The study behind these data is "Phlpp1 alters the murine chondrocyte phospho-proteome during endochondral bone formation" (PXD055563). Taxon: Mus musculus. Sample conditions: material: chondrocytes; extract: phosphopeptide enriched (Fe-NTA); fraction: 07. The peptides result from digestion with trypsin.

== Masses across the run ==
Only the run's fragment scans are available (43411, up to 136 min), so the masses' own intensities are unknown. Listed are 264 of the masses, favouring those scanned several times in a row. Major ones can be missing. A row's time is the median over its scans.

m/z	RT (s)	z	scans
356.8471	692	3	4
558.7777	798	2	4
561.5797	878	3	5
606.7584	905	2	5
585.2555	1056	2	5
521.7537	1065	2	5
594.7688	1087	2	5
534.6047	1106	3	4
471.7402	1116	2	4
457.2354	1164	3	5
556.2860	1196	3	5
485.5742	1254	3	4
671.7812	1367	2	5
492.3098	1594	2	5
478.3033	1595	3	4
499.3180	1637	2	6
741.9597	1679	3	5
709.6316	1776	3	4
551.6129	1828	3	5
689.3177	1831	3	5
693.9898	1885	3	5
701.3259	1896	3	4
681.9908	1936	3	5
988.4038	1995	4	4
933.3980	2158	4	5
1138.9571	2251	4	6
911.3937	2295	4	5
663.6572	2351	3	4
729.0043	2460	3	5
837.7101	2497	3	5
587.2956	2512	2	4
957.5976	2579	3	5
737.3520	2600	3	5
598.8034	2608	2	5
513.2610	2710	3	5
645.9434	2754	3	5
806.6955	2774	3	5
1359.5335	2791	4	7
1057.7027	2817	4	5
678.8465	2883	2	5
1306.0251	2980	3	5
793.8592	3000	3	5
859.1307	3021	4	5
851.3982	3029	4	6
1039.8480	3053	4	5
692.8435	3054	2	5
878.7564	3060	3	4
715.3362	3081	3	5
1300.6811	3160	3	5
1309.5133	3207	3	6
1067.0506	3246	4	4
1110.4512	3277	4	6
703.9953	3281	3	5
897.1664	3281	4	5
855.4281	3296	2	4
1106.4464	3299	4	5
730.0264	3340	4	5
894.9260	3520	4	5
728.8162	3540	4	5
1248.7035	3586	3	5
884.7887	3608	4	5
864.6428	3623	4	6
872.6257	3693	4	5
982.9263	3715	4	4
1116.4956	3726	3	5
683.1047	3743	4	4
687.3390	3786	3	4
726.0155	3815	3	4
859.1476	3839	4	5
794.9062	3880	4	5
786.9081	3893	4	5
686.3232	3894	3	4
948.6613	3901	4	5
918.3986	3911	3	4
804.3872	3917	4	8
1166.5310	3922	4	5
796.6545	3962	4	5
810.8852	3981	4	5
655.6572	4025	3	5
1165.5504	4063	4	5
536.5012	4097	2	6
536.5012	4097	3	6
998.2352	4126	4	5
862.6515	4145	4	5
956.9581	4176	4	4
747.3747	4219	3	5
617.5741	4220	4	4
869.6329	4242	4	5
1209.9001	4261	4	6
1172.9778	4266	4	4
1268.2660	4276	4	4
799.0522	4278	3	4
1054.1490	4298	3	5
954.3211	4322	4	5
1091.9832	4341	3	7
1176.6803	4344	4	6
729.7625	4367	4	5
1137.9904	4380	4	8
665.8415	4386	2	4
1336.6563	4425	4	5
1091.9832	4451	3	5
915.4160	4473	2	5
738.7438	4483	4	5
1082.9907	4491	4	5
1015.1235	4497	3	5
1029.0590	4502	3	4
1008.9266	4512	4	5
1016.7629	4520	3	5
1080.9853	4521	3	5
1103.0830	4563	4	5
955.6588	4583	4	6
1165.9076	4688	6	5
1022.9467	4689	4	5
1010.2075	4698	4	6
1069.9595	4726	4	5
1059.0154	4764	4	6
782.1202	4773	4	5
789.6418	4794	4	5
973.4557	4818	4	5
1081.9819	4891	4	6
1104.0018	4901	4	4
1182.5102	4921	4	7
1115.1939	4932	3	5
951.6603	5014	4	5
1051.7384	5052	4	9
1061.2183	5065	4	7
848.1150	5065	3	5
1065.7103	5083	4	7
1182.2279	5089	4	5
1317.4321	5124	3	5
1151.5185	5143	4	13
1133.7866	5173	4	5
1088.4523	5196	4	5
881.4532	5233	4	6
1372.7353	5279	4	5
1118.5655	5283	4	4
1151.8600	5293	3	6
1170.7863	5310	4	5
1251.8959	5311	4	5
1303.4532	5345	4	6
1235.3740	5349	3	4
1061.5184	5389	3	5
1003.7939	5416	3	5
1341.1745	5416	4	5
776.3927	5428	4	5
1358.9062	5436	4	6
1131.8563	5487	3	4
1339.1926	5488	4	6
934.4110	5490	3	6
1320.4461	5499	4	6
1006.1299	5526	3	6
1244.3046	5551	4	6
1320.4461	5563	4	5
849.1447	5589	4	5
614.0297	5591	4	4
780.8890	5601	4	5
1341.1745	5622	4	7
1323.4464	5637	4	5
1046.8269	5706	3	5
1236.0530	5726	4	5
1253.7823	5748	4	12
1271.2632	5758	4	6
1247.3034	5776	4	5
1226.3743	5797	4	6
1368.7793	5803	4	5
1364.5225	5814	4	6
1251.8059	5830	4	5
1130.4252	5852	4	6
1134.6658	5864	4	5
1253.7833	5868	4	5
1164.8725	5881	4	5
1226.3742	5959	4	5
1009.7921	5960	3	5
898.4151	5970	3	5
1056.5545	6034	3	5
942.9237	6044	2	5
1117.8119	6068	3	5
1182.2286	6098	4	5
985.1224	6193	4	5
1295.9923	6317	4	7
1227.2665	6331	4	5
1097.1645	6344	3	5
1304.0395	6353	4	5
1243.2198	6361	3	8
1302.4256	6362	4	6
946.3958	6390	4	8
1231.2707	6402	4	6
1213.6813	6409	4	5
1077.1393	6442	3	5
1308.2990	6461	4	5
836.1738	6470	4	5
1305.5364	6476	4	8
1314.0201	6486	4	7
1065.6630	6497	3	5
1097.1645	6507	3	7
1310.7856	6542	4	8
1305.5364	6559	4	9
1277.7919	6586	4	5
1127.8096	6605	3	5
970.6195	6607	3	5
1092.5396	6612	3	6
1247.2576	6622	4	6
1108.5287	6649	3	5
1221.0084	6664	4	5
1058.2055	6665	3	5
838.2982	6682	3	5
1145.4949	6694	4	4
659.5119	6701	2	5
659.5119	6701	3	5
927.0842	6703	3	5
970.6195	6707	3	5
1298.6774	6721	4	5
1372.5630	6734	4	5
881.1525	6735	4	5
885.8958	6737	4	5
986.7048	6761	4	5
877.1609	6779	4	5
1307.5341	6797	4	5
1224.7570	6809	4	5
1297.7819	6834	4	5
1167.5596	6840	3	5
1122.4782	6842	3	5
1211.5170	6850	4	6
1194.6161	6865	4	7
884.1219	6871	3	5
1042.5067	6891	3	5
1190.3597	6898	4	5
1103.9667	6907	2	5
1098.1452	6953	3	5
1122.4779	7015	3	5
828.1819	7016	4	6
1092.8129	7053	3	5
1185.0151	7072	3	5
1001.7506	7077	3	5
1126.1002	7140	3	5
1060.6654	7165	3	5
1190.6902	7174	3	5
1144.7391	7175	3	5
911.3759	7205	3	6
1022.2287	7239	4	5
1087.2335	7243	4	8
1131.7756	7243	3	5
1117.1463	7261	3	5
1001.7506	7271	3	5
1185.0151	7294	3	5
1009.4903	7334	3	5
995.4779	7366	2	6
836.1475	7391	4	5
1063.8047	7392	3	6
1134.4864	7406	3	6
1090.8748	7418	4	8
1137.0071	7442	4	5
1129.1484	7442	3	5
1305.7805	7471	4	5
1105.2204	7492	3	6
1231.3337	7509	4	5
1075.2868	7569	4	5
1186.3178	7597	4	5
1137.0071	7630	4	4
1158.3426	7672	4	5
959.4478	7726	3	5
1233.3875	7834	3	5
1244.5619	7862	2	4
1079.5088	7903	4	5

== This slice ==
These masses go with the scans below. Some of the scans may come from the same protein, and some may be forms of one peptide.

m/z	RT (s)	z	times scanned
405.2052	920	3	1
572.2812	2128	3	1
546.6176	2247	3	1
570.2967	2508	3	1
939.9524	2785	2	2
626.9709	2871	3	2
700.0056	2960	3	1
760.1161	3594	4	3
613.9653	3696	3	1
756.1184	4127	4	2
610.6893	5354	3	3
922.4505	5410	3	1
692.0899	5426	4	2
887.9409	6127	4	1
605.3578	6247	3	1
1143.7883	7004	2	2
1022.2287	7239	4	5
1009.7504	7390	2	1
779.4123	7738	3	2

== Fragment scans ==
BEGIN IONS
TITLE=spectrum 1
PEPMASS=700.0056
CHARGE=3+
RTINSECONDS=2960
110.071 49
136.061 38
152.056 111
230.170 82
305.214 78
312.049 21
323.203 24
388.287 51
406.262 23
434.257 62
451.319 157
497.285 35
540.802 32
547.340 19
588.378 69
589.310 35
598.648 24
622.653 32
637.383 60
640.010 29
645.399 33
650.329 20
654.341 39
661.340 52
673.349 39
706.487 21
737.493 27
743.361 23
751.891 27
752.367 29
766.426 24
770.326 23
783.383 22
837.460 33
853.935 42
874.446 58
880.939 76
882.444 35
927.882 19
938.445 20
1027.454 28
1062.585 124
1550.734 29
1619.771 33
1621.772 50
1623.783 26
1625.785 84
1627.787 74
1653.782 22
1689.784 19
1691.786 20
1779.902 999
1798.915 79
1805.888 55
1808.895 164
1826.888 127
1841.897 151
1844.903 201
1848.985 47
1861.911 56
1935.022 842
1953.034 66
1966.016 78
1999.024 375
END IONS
Best candidate: [TMTpro]-ELM[Oxidation]EDS[Phospho]RAEGEK[TMTpro] - very likely, 90%
Labelled peaks: 451.319 y1, 637.383 y3, 766.426 y4, 837.460 y5, 497.285 y6(2+), 434.257 b1, 547.340 b2, 938.445 b5, 1062.585 y7-98, 589.310 y8-98(2+), 874.446 b5-64, 406.262 a1, 305.214 intact tag

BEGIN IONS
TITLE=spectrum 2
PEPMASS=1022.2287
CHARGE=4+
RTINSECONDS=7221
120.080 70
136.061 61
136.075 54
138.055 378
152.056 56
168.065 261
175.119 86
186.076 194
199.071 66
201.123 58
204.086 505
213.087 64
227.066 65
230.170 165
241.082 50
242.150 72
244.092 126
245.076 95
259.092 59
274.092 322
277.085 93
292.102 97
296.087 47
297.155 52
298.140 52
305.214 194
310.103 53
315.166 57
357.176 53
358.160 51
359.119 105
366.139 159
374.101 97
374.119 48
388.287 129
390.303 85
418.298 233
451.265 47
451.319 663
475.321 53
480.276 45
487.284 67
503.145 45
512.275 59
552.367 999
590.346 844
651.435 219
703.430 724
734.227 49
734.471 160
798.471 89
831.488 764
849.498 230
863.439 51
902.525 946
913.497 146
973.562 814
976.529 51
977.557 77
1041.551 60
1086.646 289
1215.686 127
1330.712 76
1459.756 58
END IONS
Best candidate: [TMTpro]-IGDLQAAIEDEM[Oxidation]ESDENEDLINS[Phospho]LQDM[Oxidation]VTK[TMTpro] - toss-up, 50%; alternatively [TMTpro]-IGDLQAAIEDEM[Oxidation]ES[Phospho]DENEDLINSLQDM[Oxidation]VTK[TMTpro] - toss-up, 50%
Labelled peaks, assuming the first: 451.319 y1, 552.367 y2, 651.435 y3, 798.471 y4, 913.497 y5, 1041.551 y6, 418.298 b1, 475.321 b2, 590.346 b3, 703.430 b4, 831.488 b5, 902.525 b6, 973.562 b7, 1086.646 b8, 1215.686 b9, 1330.712 b10, 1459.756 b11, 734.471 y4-64, 849.498 y5-64, 977.557 y6-64, 512.275 y6-18(2+), 390.303 a1, 201.123 int. VT, 227.066 int. ED-18, 242.150 int. LQ, 244.092 int. EN, 245.076 int. ED, 277.085 int. EM[Oxidation], 357.176 int. DLQ, 358.160 int. IED, 359.119 int. DEN, 374.119 int. EDE, 305.214 intact tag

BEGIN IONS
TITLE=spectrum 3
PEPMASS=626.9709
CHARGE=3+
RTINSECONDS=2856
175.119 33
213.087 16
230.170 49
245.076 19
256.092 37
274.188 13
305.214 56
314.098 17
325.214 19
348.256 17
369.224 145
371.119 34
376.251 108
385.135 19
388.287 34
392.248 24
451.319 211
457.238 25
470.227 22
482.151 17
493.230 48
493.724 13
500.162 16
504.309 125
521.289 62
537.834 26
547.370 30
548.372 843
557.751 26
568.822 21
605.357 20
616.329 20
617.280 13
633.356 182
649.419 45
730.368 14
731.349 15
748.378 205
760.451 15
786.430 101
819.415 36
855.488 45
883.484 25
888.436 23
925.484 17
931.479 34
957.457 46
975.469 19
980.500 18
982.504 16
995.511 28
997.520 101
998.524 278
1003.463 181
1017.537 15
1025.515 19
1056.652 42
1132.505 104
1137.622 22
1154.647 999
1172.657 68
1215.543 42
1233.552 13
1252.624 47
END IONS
Best candidate: [TMTpro]-AQEDAS[Phospho]DETPK[TMTpro] - near certain, 99%
Labelled peaks: 451.319 y1, 548.372 y2, 649.419 y3, 325.214 y3(2+), 376.251 b1, 504.309 b2, 633.356 b3, 748.378 b4, 819.415 b5, 760.451 y4-18, 557.751 y7-17(2+), 616.329 b3-17, 730.368 b4-18, 731.349 b4-17, 888.436 b6-98, 1003.463 b7-98, 1132.505 b8-98, 1233.552 b9-98, 348.256 a1, 605.357 a3, 245.076 int. ED, 305.214 intact tag

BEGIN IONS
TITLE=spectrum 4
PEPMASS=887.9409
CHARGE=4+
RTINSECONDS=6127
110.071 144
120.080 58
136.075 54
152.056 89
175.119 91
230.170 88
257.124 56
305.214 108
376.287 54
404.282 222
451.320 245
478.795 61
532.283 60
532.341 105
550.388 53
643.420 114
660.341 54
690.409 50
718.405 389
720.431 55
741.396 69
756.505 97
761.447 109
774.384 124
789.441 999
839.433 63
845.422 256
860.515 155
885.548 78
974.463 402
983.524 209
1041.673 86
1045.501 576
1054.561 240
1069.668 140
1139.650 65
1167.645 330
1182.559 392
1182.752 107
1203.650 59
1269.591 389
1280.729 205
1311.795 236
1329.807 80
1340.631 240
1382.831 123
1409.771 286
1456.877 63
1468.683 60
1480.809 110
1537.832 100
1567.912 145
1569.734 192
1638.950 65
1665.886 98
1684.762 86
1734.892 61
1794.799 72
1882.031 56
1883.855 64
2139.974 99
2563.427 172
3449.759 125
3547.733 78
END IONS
Best candidate: [TMTpro]-IRS[Phospho]IEALLEAGQAQDTQASHAEANQQQTR - near certain, 99%
Labelled peaks: 175.119 y1, 532.283 y4, 660.341 y5, 774.384 y6, 845.422 y7, 974.463 y8, 1045.501 y9, 1182.559 y10, 1269.591 y11, 1340.631 y12, 1468.683 y13, 1569.734 y14, 1684.762 y15, 1883.855 y17, 2139.974 y20, 741.396 b3, 983.524 b5, 1054.561 b6, 1167.645 b7, 1280.729 b8, 1409.771 b9, 1480.809 b10, 1537.832 b11, 1665.886 b12, 1794.799 y16-18, 643.420 b3-98, 756.505 b4-98, 885.548 b5-98, 478.795 b6-98(2+), 1069.668 b7-98, 1182.752 b8-98, 1311.795 b9-98, 1382.831 b10-98, 720.431 b11-98(2+), 1567.912 b12-98, 1638.950 b13-98, 1882.031 b15-98, 1139.650 a7, 257.124 int. QQ, 110.071 H immonium, 305.214 intact tag

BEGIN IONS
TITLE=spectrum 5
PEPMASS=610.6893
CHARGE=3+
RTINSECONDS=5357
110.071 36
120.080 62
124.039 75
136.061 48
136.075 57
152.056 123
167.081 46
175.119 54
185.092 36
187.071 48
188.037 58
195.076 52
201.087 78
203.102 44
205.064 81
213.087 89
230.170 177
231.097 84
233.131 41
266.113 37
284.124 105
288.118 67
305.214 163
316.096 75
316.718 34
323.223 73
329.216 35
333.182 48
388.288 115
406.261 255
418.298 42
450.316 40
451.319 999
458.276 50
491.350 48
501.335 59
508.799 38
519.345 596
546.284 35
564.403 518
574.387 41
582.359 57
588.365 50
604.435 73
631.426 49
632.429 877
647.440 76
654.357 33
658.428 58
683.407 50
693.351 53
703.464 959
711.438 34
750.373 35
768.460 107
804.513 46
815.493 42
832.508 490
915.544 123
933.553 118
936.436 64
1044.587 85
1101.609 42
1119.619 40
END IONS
Best candidate: [TMTpro]-TILAETEGM[Oxidation]LK[TMTpro] - near certain, 99%
Labelled peaks: 451.319 y1, 564.403 y2, 711.438 y3, 768.460 y4, 406.261 b1, 519.345 b2, 632.429 b3, 703.464 b4, 832.508 b5, 933.553 b6, 1119.619 b8, 647.440 y3-64, 501.335 b2-18, 915.544 b6-18, 1044.587 b7-18, 1101.609 b8-18, 491.350 a2, 604.435 a3, 804.513 a5, 187.071 int. EG, 201.087 int. AE, 203.102 int. ET-28, 205.064 int. GM[Oxidation], 213.087 int. ET-18, 231.097 int. ET, 288.118 int. TEG, 305.214 intact tag

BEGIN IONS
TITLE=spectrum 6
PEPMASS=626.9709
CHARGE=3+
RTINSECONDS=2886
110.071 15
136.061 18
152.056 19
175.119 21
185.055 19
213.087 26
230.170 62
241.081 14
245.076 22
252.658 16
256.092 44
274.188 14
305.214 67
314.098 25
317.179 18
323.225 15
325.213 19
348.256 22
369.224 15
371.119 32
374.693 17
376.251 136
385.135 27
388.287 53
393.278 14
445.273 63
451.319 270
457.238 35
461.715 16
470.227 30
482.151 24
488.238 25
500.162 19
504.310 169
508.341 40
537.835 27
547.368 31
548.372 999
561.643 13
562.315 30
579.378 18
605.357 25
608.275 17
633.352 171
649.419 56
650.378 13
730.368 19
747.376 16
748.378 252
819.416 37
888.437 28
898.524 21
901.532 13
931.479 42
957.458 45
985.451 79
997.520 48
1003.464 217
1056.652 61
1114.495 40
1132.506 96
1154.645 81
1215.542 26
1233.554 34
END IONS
Same precursor as scan 3. Shared peaks include scan 3's b2, b3, b4, b5, y1, y2, y3 and y3(2+).
Best candidate: [TMTpro]-AQEDAS[Phospho]DETPK[TMTpro] - near certain, 99%
Labelled peaks: 451.319 y1, 548.372 y2, 649.419 y3, 325.213 y3(2+), 376.251 b1, 504.310 b2, 633.352 b3, 748.378 b4, 819.416 b5, 1114.495 y7-17, 730.368 b4-18, 888.437 b6-98, 1003.464 b7-98, 1132.506 b8-98, 1233.554 b9-98, 348.256 a1, 605.357 a3, 245.076 int. ED, 305.214 intact tag

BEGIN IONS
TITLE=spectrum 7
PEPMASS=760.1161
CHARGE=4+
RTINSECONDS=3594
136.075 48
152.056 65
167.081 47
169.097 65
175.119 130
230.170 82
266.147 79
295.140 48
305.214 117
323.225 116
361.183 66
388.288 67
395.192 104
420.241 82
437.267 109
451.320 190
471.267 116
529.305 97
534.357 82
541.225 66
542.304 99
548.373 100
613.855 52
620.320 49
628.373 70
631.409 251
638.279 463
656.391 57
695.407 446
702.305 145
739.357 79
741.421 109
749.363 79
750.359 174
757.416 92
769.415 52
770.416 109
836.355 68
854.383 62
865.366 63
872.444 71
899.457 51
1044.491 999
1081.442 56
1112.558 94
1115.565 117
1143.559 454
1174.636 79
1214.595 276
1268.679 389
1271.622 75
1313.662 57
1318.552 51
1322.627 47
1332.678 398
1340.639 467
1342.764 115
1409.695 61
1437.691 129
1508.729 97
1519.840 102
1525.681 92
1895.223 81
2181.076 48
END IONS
Best candidate: [TMTpro]-SHVEDGDVAGS[Phospho]PAVPPAEQDPM[Oxidation]K[TMTpro] - near certain, 99%
Labelled peaks: 451.320 y1, 695.407 y3, 1332.678 y9, 529.305 b2, 628.373 b3, 757.416 b4, 872.444 b5, 1044.491 b7, 1143.559 b8, 1214.595 b9, 1271.622 b10, 534.357 y2-64, 631.409 y3-64, 1268.679 y9-64, 1340.639 b11-98, 1437.691 b12-98, 1508.729 b13-98, 1115.565 a8, 169.097 int. PA, 395.192 int. PPAE, 541.225 int. PAEQD, 638.279 int. PPAEQD, 305.214 intact tag

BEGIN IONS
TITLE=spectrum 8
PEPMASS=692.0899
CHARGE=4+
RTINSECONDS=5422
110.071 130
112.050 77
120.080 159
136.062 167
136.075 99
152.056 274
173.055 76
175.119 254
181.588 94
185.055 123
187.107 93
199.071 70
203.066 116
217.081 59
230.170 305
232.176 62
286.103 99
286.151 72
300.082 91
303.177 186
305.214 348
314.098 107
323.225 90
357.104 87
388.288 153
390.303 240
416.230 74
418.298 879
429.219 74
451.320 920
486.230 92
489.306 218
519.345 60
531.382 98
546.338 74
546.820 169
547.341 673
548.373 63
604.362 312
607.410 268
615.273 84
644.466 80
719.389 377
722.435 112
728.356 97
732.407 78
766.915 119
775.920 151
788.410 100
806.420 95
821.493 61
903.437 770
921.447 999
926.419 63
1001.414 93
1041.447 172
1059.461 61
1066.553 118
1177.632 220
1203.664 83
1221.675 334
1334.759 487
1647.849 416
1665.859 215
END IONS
Best candidate: [TMTpro]-LEGDSDVDS[Phospho]ELEDRVDGVK[TMTpro] - very likely, 95%
Labelled peaks: 451.320 y1, 607.410 y3, 722.435 y4, 489.306 y6(2+), 546.820 y7(2+), 1221.675 y8, 1334.759 y9, 732.407 y10(2+), 418.298 b1, 547.341 b2, 604.362 b3, 719.389 b4, 806.420 b5, 921.447 b6, 1203.664 y8-18, 766.915 y11-98(2+), 1647.849 y12-98, 788.410 b5-18, 903.437 b6-18, 390.303 a1, 519.345 a2, 173.055 int. GD, 185.055 int. DS-18, 203.066 int. DS, 486.230 int. DRVD, 305.214 intact tag

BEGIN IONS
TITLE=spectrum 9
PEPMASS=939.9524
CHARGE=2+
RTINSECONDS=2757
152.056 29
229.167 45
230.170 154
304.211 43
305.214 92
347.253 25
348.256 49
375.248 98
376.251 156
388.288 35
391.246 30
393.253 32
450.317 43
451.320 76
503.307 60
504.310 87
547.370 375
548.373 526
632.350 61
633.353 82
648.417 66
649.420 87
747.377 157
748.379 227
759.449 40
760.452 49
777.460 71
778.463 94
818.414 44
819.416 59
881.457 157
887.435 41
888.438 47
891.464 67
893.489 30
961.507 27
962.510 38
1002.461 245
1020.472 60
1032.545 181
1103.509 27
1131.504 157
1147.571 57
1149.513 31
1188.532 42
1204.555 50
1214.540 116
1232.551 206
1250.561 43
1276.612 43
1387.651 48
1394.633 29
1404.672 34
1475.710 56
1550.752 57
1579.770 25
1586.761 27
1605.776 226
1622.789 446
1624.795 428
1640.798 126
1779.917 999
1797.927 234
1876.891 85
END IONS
The same neutral mass as scan 3, at another charge, but 2 min earlier. Recurring here: scan 3's b1, b2, b3, b4, b5, y1, y2 and y3.
Best candidate: [TMTpro]-AQEDAS[Phospho]DETPK[TMTpro] - near certain, 99%
Labelled peaks: 451.320 y1, 548.373 y2, 649.420 y3, 778.463 y4, 893.489 y5, 376.251 b1, 504.310 b2, 633.353 b3, 748.379 b4, 819.416 b5, 760.452 y4-18, 962.510 y6-98, 888.438 b6-98, 348.256 a1, 305.214 intact tag

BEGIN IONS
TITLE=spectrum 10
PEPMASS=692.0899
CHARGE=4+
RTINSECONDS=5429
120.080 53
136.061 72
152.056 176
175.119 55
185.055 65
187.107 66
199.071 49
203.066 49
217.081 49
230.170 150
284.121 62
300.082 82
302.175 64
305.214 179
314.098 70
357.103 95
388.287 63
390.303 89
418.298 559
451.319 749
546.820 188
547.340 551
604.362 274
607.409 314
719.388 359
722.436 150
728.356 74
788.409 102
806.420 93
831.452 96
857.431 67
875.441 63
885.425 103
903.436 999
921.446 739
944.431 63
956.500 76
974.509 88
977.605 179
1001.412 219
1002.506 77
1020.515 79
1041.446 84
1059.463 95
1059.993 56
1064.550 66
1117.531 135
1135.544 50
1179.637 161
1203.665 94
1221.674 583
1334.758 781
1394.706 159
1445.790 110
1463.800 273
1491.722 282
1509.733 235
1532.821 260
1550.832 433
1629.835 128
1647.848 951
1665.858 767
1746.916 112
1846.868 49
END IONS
Same precursor as scan 8 and at about the same time. The peaks in common include that scan's b5, b6, y1, y3, y4, y7(2+), y8 and y9.
Best candidate: [TMTpro]-LEGDSDVDS[Phospho]ELEDRVDGVK[TMTpro] - near certain, 99%
Labelled peaks: 451.319 y1, 607.409 y3, 722.436 y4, 977.605 y6, 546.820 y7(2+), 1221.674 y8, 1334.758 y9, 1463.800 y10, 418.298 b1, 547.340 b2, 604.362 b3, 719.388 b4, 806.420 b5, 921.446 b6, 1020.515 b7, 1135.544 b8, 1203.665 y8-18, 1445.790 y10-18, 1532.821 y11-98, 1647.848 y12-98, 1746.916 y13-98, 788.409 b5-18, 903.436 b6-18, 1002.506 b7-18, 1117.531 b8-18, 1846.868 b14-98, 390.303 a1, 185.055 int. DS-18, 203.066 int. DS, 305.214 intact tag

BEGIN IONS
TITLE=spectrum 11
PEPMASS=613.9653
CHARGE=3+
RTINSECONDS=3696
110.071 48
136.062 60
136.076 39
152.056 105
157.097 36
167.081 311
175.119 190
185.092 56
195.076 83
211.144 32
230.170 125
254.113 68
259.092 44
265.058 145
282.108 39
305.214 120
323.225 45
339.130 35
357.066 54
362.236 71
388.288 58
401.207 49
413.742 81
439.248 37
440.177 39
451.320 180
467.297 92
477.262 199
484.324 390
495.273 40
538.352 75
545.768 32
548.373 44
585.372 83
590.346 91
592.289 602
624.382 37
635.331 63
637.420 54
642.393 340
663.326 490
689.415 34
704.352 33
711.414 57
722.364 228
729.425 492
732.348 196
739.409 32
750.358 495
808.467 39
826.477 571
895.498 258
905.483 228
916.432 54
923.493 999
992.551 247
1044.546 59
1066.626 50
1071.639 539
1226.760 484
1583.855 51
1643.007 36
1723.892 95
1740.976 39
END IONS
Best candidate: [TMTpro]-GDN[Deamidated]ASPS[Phospho]PSGTPLVR - very likely, 90%
Labelled peaks: 175.119 y1, 484.324 y4, 585.372 y5, 642.393 y6, 729.425 y7, 826.477 y8, 413.742 y8(2+), 545.768 y10(2+), 362.236 b1, 477.262 b2, 592.289 b3, 663.326 b4, 750.358 b5, 467.297 y4-17, 624.382 y6-18, 711.414 y7-18, 808.467 y8-18, 895.498 y9-98, 992.551 y10-98, 732.348 b5-18, 916.432 b7-98, 635.331 a4, 722.364 a5, 157.097 int. SP-28, 167.081 int. SP-18, 185.092 int. SP, 211.144 int. PL, 265.058 int. PS[Phospho], 305.214 intact tag

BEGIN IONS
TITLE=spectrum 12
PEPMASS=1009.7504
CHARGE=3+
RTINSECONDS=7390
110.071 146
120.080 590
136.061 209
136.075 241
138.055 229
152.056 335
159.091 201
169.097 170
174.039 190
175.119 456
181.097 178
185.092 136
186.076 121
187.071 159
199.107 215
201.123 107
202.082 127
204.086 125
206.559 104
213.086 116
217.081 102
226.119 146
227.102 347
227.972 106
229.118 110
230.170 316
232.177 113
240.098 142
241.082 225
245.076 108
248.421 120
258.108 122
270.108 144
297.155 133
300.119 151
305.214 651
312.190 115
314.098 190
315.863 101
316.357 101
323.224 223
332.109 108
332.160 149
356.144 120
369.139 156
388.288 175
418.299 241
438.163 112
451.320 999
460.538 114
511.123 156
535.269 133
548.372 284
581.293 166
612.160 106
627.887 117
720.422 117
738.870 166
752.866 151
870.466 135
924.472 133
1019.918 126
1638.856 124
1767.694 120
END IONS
Best candidate: unassigned

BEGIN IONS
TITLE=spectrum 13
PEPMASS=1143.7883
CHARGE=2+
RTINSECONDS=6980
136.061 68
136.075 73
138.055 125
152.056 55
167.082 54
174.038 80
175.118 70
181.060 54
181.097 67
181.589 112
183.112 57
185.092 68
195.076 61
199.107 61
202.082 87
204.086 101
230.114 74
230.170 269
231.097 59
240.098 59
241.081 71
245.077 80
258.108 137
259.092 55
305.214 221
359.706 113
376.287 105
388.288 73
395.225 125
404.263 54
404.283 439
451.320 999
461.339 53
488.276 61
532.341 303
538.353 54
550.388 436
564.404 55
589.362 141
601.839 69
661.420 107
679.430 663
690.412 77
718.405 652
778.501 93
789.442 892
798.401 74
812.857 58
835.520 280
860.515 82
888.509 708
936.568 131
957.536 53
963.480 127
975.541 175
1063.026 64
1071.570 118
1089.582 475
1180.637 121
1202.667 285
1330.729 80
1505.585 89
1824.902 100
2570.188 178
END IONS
Best candidate: no confident match

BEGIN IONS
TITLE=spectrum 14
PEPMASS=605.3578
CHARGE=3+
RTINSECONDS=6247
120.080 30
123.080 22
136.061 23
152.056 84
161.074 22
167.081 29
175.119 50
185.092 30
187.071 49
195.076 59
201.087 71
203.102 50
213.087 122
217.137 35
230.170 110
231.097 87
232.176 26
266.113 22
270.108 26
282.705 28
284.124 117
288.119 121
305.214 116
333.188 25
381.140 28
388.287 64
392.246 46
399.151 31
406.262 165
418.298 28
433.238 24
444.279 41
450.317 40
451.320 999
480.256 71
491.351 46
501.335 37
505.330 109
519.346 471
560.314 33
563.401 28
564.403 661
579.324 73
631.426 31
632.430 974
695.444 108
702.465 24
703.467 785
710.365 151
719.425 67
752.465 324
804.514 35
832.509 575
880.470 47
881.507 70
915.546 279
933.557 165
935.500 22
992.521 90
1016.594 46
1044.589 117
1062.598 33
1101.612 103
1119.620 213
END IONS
Relative to scan 5, the neutral mass is about 15.99 Da lighter. Recurring here: scan 5's b2, b3, b4, b5, b6, b8, y1 and y2. Moved by the same mass: that scan's y3 to 695.444, y4 to 752.465.
Best candidate: [TMTpro]-TILAETEGMLK[TMTpro] - near certain, 99%
Labelled peaks: 451.320 y1, 564.403 y2, 282.705 y2(2+), 695.444 y3, 752.465 y4, 881.507 y5, 406.262 b1, 519.346 b2, 632.430 b3, 703.467 b4, 832.509 b5, 933.557 b6, 1062.598 b7, 1119.620 b8, 501.335 b2-18, 915.546 b6-18, 1044.589 b7-18, 1101.612 b8-18, 491.351 a2, 804.514 a5, 187.071 int. EG, 201.087 int. AE, 203.102 int. ET-28, 213.087 int. ET-18, 231.097 int. ET, 270.108 int. TEG-18, 288.119 int. TEG, 305.214 intact tag

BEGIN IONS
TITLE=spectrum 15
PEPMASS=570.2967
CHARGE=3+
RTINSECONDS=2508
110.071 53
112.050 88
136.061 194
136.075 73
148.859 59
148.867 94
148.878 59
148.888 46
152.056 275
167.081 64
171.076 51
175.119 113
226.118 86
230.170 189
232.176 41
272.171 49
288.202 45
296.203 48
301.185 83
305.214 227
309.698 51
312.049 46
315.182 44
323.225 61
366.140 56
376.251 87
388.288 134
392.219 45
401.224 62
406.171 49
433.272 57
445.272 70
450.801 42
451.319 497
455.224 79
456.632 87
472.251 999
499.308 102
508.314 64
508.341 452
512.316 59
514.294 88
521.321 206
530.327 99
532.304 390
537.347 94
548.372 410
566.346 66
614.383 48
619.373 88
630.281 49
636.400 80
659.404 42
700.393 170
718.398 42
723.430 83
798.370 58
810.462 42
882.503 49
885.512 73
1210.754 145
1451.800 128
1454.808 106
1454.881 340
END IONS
Best candidate: [TMTpro]-ASS[Phospho]PATSSQGK[TMTpro] - toss-up, 55%; alternatively [TMTpro]-AS[Phospho]SPATSSQGK[TMTpro] - toss-up, 45%
Labelled peaks, assuming the first: 451.319 y1, 508.341 y2, 636.400 y3, 723.430 y4, 810.462 y5, 376.251 b1, 630.281 b3, 798.370 b5, 619.373 y3-17, 445.272 b2-18, 532.304 b3-98, 700.393 b5-98, 305.214 intact tag

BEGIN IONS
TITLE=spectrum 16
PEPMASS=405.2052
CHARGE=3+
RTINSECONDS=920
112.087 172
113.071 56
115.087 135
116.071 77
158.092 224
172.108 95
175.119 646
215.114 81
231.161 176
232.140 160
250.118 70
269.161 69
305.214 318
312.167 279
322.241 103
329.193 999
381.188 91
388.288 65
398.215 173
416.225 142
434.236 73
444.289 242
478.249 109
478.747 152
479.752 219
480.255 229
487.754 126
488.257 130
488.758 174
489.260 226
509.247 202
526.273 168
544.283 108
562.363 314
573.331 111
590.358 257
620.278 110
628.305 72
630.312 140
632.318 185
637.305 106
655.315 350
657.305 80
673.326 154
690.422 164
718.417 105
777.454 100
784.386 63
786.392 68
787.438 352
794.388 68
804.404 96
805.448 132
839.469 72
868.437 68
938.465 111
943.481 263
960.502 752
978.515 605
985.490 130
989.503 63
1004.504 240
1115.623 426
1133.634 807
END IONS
Best candidate: [TMTpro]-REQS[Phospho]PGR - near certain, 99%
Labelled peaks: 175.119 y1, 232.140 y2, 329.193 y3, 231.161 b1(2+), 590.358 b2, 718.417 b3, 158.092 y1-17, 215.114 y2-17, 312.167 y3-17, 398.215 y4-98, 526.273 y5-98, 655.315 y6-98, 573.331 b2-17, 787.438 b4-98, 562.363 a2, 690.422 a3, 112.087 R-17 immonium, 305.214 intact tag

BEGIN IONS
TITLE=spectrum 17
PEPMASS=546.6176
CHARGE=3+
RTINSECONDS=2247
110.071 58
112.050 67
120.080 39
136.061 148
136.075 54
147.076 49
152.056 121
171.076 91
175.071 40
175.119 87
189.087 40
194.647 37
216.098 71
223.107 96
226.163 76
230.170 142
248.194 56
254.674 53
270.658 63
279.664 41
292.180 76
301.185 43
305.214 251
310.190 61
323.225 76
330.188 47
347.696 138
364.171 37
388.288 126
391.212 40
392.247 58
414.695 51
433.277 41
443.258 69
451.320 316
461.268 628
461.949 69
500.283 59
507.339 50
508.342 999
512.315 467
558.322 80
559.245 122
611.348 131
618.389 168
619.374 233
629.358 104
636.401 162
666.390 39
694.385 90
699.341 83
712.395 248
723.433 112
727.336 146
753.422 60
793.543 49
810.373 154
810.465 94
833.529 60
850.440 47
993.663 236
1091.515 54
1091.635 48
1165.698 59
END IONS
Best candidate: [TMTpro]-SS[Phospho]PATSSQGK[TMTpro] - near certain, 98%
Labelled peaks: 451.320 y1, 226.163 y1(2+), 508.342 y2, 254.674 y2(2+), 636.401 y3, 723.433 y4, 810.465 y5, 392.247 b1, 559.245 b2, 727.336 b4, 618.389 y3-18, 619.374 y3-17, 310.190 y3-17(2+), 461.268 b2-98, 558.322 b3-98, 629.358 b4-98, 810.373 b5-18, 699.341 a4, 147.076 int. SS-28, 171.076 int. TS-18, 175.071 int. SS, 189.087 int. TS, 216.098 int. SQ, 305.214 intact tag

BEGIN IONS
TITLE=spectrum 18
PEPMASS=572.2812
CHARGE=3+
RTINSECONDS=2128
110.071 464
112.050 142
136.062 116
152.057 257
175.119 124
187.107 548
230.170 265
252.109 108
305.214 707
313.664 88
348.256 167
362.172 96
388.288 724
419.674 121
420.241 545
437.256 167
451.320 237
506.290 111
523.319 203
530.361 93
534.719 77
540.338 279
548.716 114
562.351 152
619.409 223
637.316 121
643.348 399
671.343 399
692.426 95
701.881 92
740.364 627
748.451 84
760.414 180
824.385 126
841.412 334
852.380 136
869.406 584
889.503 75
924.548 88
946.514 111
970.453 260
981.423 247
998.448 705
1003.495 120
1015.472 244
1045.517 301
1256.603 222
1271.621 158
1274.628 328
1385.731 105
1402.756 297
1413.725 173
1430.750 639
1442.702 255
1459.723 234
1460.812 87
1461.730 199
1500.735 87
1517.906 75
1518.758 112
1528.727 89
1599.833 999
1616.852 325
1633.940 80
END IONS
Best candidate: [TMTpro]-DNHS[Phospho]EEK[TMTpro]PA - near certain, 99%
Labelled peaks: 187.107 y2, 619.409 y3, 748.451 y4, 420.241 b1, 671.343 b3, 419.674 b4(2+), 548.716 b6(2+), 1528.727 b7, 946.514 y6-98, 740.364 b4-98, 869.406 b5-98, 998.448 b6-98, 1430.750 b7-98, 506.290 a2, 643.348 a3, 1500.735 a7, 110.071 H immonium, 305.214 intact tag

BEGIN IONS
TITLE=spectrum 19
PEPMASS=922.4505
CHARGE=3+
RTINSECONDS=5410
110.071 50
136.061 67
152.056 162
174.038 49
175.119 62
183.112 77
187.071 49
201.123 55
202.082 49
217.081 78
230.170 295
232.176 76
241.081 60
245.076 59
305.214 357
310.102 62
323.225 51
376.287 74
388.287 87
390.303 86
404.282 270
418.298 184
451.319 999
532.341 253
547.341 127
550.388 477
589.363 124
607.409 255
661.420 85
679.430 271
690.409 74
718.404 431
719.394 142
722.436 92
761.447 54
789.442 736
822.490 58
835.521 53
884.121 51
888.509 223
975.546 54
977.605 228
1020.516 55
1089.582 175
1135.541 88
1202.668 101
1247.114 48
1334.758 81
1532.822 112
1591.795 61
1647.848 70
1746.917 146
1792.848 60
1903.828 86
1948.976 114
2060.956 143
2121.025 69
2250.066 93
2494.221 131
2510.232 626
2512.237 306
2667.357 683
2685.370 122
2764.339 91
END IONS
Same neutral mass as scan 8, at another charge and at about the same time. The peaks in common include that scan's b1, b2, b4, y1, y3, y4 and y9.
Best candidate: [TMTpro]-LEGDSDVDS[Phospho]ELEDRVDGVK[TMTpro] - near certain, 99%
Labelled peaks: 451.319 y1, 550.388 y2, 607.409 y3, 722.436 y4, 977.605 y6, 1334.758 y9, 418.298 b1, 547.341 b2, 719.394 b4, 1020.516 b7, 1135.541 b8, 1532.822 y11-98, 1647.848 y12-98, 1746.917 y13-98, 1948.976 y15-98, 2121.025 y17-98, 2250.066 y18-98, 2060.956 b16-98, 390.303 a1, 305.214 intact tag

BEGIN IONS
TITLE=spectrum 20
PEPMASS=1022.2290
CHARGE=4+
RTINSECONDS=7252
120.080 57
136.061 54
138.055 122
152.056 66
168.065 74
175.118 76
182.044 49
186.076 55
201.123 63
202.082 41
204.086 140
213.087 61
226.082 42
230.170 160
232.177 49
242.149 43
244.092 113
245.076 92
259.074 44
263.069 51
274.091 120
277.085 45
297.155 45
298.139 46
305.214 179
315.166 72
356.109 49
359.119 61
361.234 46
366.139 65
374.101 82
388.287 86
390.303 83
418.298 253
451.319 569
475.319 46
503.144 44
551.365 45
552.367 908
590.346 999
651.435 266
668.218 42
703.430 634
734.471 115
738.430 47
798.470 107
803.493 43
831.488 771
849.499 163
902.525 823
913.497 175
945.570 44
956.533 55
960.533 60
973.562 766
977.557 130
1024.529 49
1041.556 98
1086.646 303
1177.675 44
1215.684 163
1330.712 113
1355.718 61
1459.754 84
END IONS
Best candidate: [TMTpro]-IGDLQAAIEDEM[Oxidation]ES[Phospho]DENEDLINSLQDM[Oxidation]VTK[TMTpro] - very likely, 85%; alternatively [TMTpro]-IGDLQAAIEDEM[Oxidation]ESDENEDLINS[Phospho]LQDM[Oxidation]VTK[TMTpro] - long shot, 10%
Labelled peaks, assuming the first: 451.319 y1, 552.367 y2, 651.435 y3, 798.470 y4, 913.497 y5, 1041.556 y6, 1355.718 y9, 418.298 b1, 475.319 b2, 590.346 b3, 703.430 b4, 831.488 b5, 902.525 b6, 973.562 b7, 1086.646 b8, 1215.684 b9, 1330.712 b10, 1459.754 b11, 734.471 y4-64, 849.499 y5-64, 977.557 y6-64, 1024.529 y6-17, 1177.675 y8-64, 956.533 b7-17, 390.303 a1, 803.493 a5, 945.570 a7, 201.123 int. SL, 202.082 int. NS, 226.082 int. EN-18, 242.149 int. LQ, 244.092 int. EN, 245.076 int. ED, 259.074 int. EM[Oxidation]-18, 263.069 int. DM[Oxidation], 277.085 int. EM[Oxidation], 297.155 int. INS-18, 315.166 int. INS, 359.119 int. DEN, 305.214 intact tag

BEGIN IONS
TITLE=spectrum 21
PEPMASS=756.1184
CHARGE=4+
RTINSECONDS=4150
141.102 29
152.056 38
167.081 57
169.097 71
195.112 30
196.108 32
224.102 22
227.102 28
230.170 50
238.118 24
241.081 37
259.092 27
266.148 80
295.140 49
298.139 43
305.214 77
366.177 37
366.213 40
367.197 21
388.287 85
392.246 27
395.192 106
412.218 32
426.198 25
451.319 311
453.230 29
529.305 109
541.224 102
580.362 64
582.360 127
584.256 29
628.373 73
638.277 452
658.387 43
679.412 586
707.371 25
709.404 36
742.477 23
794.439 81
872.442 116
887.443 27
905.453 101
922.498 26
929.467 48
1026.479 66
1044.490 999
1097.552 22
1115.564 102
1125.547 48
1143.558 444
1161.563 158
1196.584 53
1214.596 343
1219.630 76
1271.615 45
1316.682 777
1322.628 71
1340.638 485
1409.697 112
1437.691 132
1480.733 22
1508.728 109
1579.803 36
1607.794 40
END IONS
Compared with scan 7, the neutral mass is about 15.99 Da lighter. The peaks in common include scan 7's b2, b3, b5, b7, b8, b9, b10 and y1. Shifted by that mass: scan 7's y3 to 679.412, y9 to 1316.682.
Best candidate: [TMTpro]-SHVEDGDVAGS[Phospho]PAVPPAEQDPMK[TMTpro] - near certain, 99%
Labelled peaks: 451.319 y1, 582.360 y2, 679.412 y3, 794.439 y4, 922.498 y5, 1219.630 y8, 1316.682 y9, 392.246 b1, 529.305 b2, 628.373 b3, 872.442 b5, 929.467 b6, 1044.490 b7, 1143.558 b8, 1214.596 b9, 1271.615 b10, 1026.479 b7-18, 1125.547 b8-18, 1196.584 b9-18, 1340.638 b11-98, 1437.691 b12-98, 1508.728 b13-98, 1607.794 b14-98, 1115.564 a8, 141.102 int. PA-28, 169.097 int. PA, 195.112 int. PP, 266.148 int. PPA, 298.139 int. PAE, 366.177 int. HVE, 395.192 int. PPAE, 426.198 int. PAEQ, 541.224 int. PAEQD, 638.277 int. PPAEQD, 305.214 intact tag

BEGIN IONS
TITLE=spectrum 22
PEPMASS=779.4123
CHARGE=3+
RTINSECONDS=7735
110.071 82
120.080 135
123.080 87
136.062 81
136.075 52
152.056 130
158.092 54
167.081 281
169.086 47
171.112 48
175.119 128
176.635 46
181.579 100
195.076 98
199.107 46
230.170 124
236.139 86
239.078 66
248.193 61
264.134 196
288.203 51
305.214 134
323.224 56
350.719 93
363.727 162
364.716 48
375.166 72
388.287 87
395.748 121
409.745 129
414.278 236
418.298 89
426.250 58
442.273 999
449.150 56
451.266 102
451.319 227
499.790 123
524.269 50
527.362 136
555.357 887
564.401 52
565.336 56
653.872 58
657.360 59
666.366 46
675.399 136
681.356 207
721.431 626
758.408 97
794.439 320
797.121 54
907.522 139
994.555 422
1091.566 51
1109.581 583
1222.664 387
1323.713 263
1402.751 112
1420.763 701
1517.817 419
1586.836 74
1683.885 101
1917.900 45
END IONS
Best candidate: [TMTpro]-HLPS[Phospho]PPTLDSIITEYLR - near certain, 99%
Labelled peaks: 175.119 y1, 288.203 y2, 451.266 y3, 681.356 y5, 794.439 y6, 907.522 y7, 994.555 y8, 1109.581 y9, 1222.664 y10, 1323.713 y11, 1420.763 y12, 1517.817 y13, 442.273 b1, 555.357 b2, 158.092 y1-17, 1091.566 y9-18, 1402.751 y12-18, 1586.836 y14-98, 1683.885 y15-98, 721.431 b4-98, 409.745 b5-98(2+), 565.336 b8-98(2+), 666.366 b10-98(2+), 414.278 a1, 527.362 a2, 171.112 int. PT-28, 199.107 int. PT, 524.269 int. PPTLD, 110.071 H immonium, 136.075 Y immonium, 305.214 intact tag

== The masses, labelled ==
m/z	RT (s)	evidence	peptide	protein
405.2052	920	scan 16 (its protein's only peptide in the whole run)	[TMTpro]-REQS[Phospho]PGR	Camsap1 (rests on one peptide)
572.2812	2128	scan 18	[TMTpro]-DNHS[Phospho]EEK[TMTpro]PA	Susd5
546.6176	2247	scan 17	[TMTpro]-SS[Phospho]PATSSQGK[TMTpro]	Rrbp1
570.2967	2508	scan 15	[TMTpro]-ASS[Phospho]PATSSQGK[TMTpro] (site uncertain)	Rrbp1
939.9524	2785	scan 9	[TMTpro]-AQEDAS[Phospho]DETPK[TMTpro]	Susd5
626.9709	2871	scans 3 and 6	[TMTpro]-AQEDAS[Phospho]DETPK[TMTpro]	Susd5
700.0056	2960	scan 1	[TMTpro]-ELM[Oxidation]EDS[Phospho]RAEGEK[TMTpro]	Susd5
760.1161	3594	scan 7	[TMTpro]-SHVEDGDVAGS[Phospho]PAVPPAEQDPM[Oxidation]K[TMTpro]	Rrbp1
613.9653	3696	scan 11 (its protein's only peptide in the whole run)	[TMTpro]-GDN[Deamidated]ASPS[Phospho]PSGTPLVR	Skic2 (rests on one peptide)
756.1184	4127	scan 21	[TMTpro]-SHVEDGDVAGS[Phospho]PAVPPAEQDPMK[TMTpro]	Rrbp1
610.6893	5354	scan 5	[TMTpro]-TILAETEGM[Oxidation]LK[TMTpro]	Rrbp1
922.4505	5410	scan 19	[TMTpro]-LEGDSDVDS[Phospho]ELEDRVDGVK[TMTpro]	Myo18a
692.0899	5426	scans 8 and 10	[TMTpro]-LEGDSDVDS[Phospho]ELEDRVDGVK[TMTpro]	Myo18a
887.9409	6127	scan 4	[TMTpro]-IRS[Phospho]IEALLEAGQAQDTQASHAEANQQQTR	Rrbp1
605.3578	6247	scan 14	[TMTpro]-TILAETEGMLK[TMTpro]	Rrbp1
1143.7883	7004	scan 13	unknown	-
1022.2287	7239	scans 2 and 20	[TMTpro]-IGDLQAAIEDEM[Oxidation]ES[Phospho]DENEDLINSLQDM[Oxidation]VTK[TMTpro] (site uncertain)	Myo18a
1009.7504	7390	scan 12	unknown	-
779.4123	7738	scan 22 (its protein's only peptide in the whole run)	[TMTpro]-HLPS[Phospho]PPTLDSIITEYLR	Dcaf1 (rests on one peptide)

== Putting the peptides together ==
- Scans 1, 3, 6, 9 and 18: 3 peptides of Sushi domain containing 5 (Susd5, G3UW60). These scans cover residues 218-229, 232-242 and 318-326 of its 619 residues.
- Scans 2, 8, 10, 19 and 20: 2 peptides of Unconventional myosin-XVIIIa (Myo18a, Q9JMH9). These scans cover residues 1925-1954 and 1962-1980 of its 2050 residues.
- Scans 4, 5, 7, 14, 15, 17 and 21: 5 peptides of Ribosome-binding protein 1 (Rrbp1, Q99PL5). These scans cover residues 189-199, 1160-1188, 1332-1342 and 1462-1484 of its 1605 residues.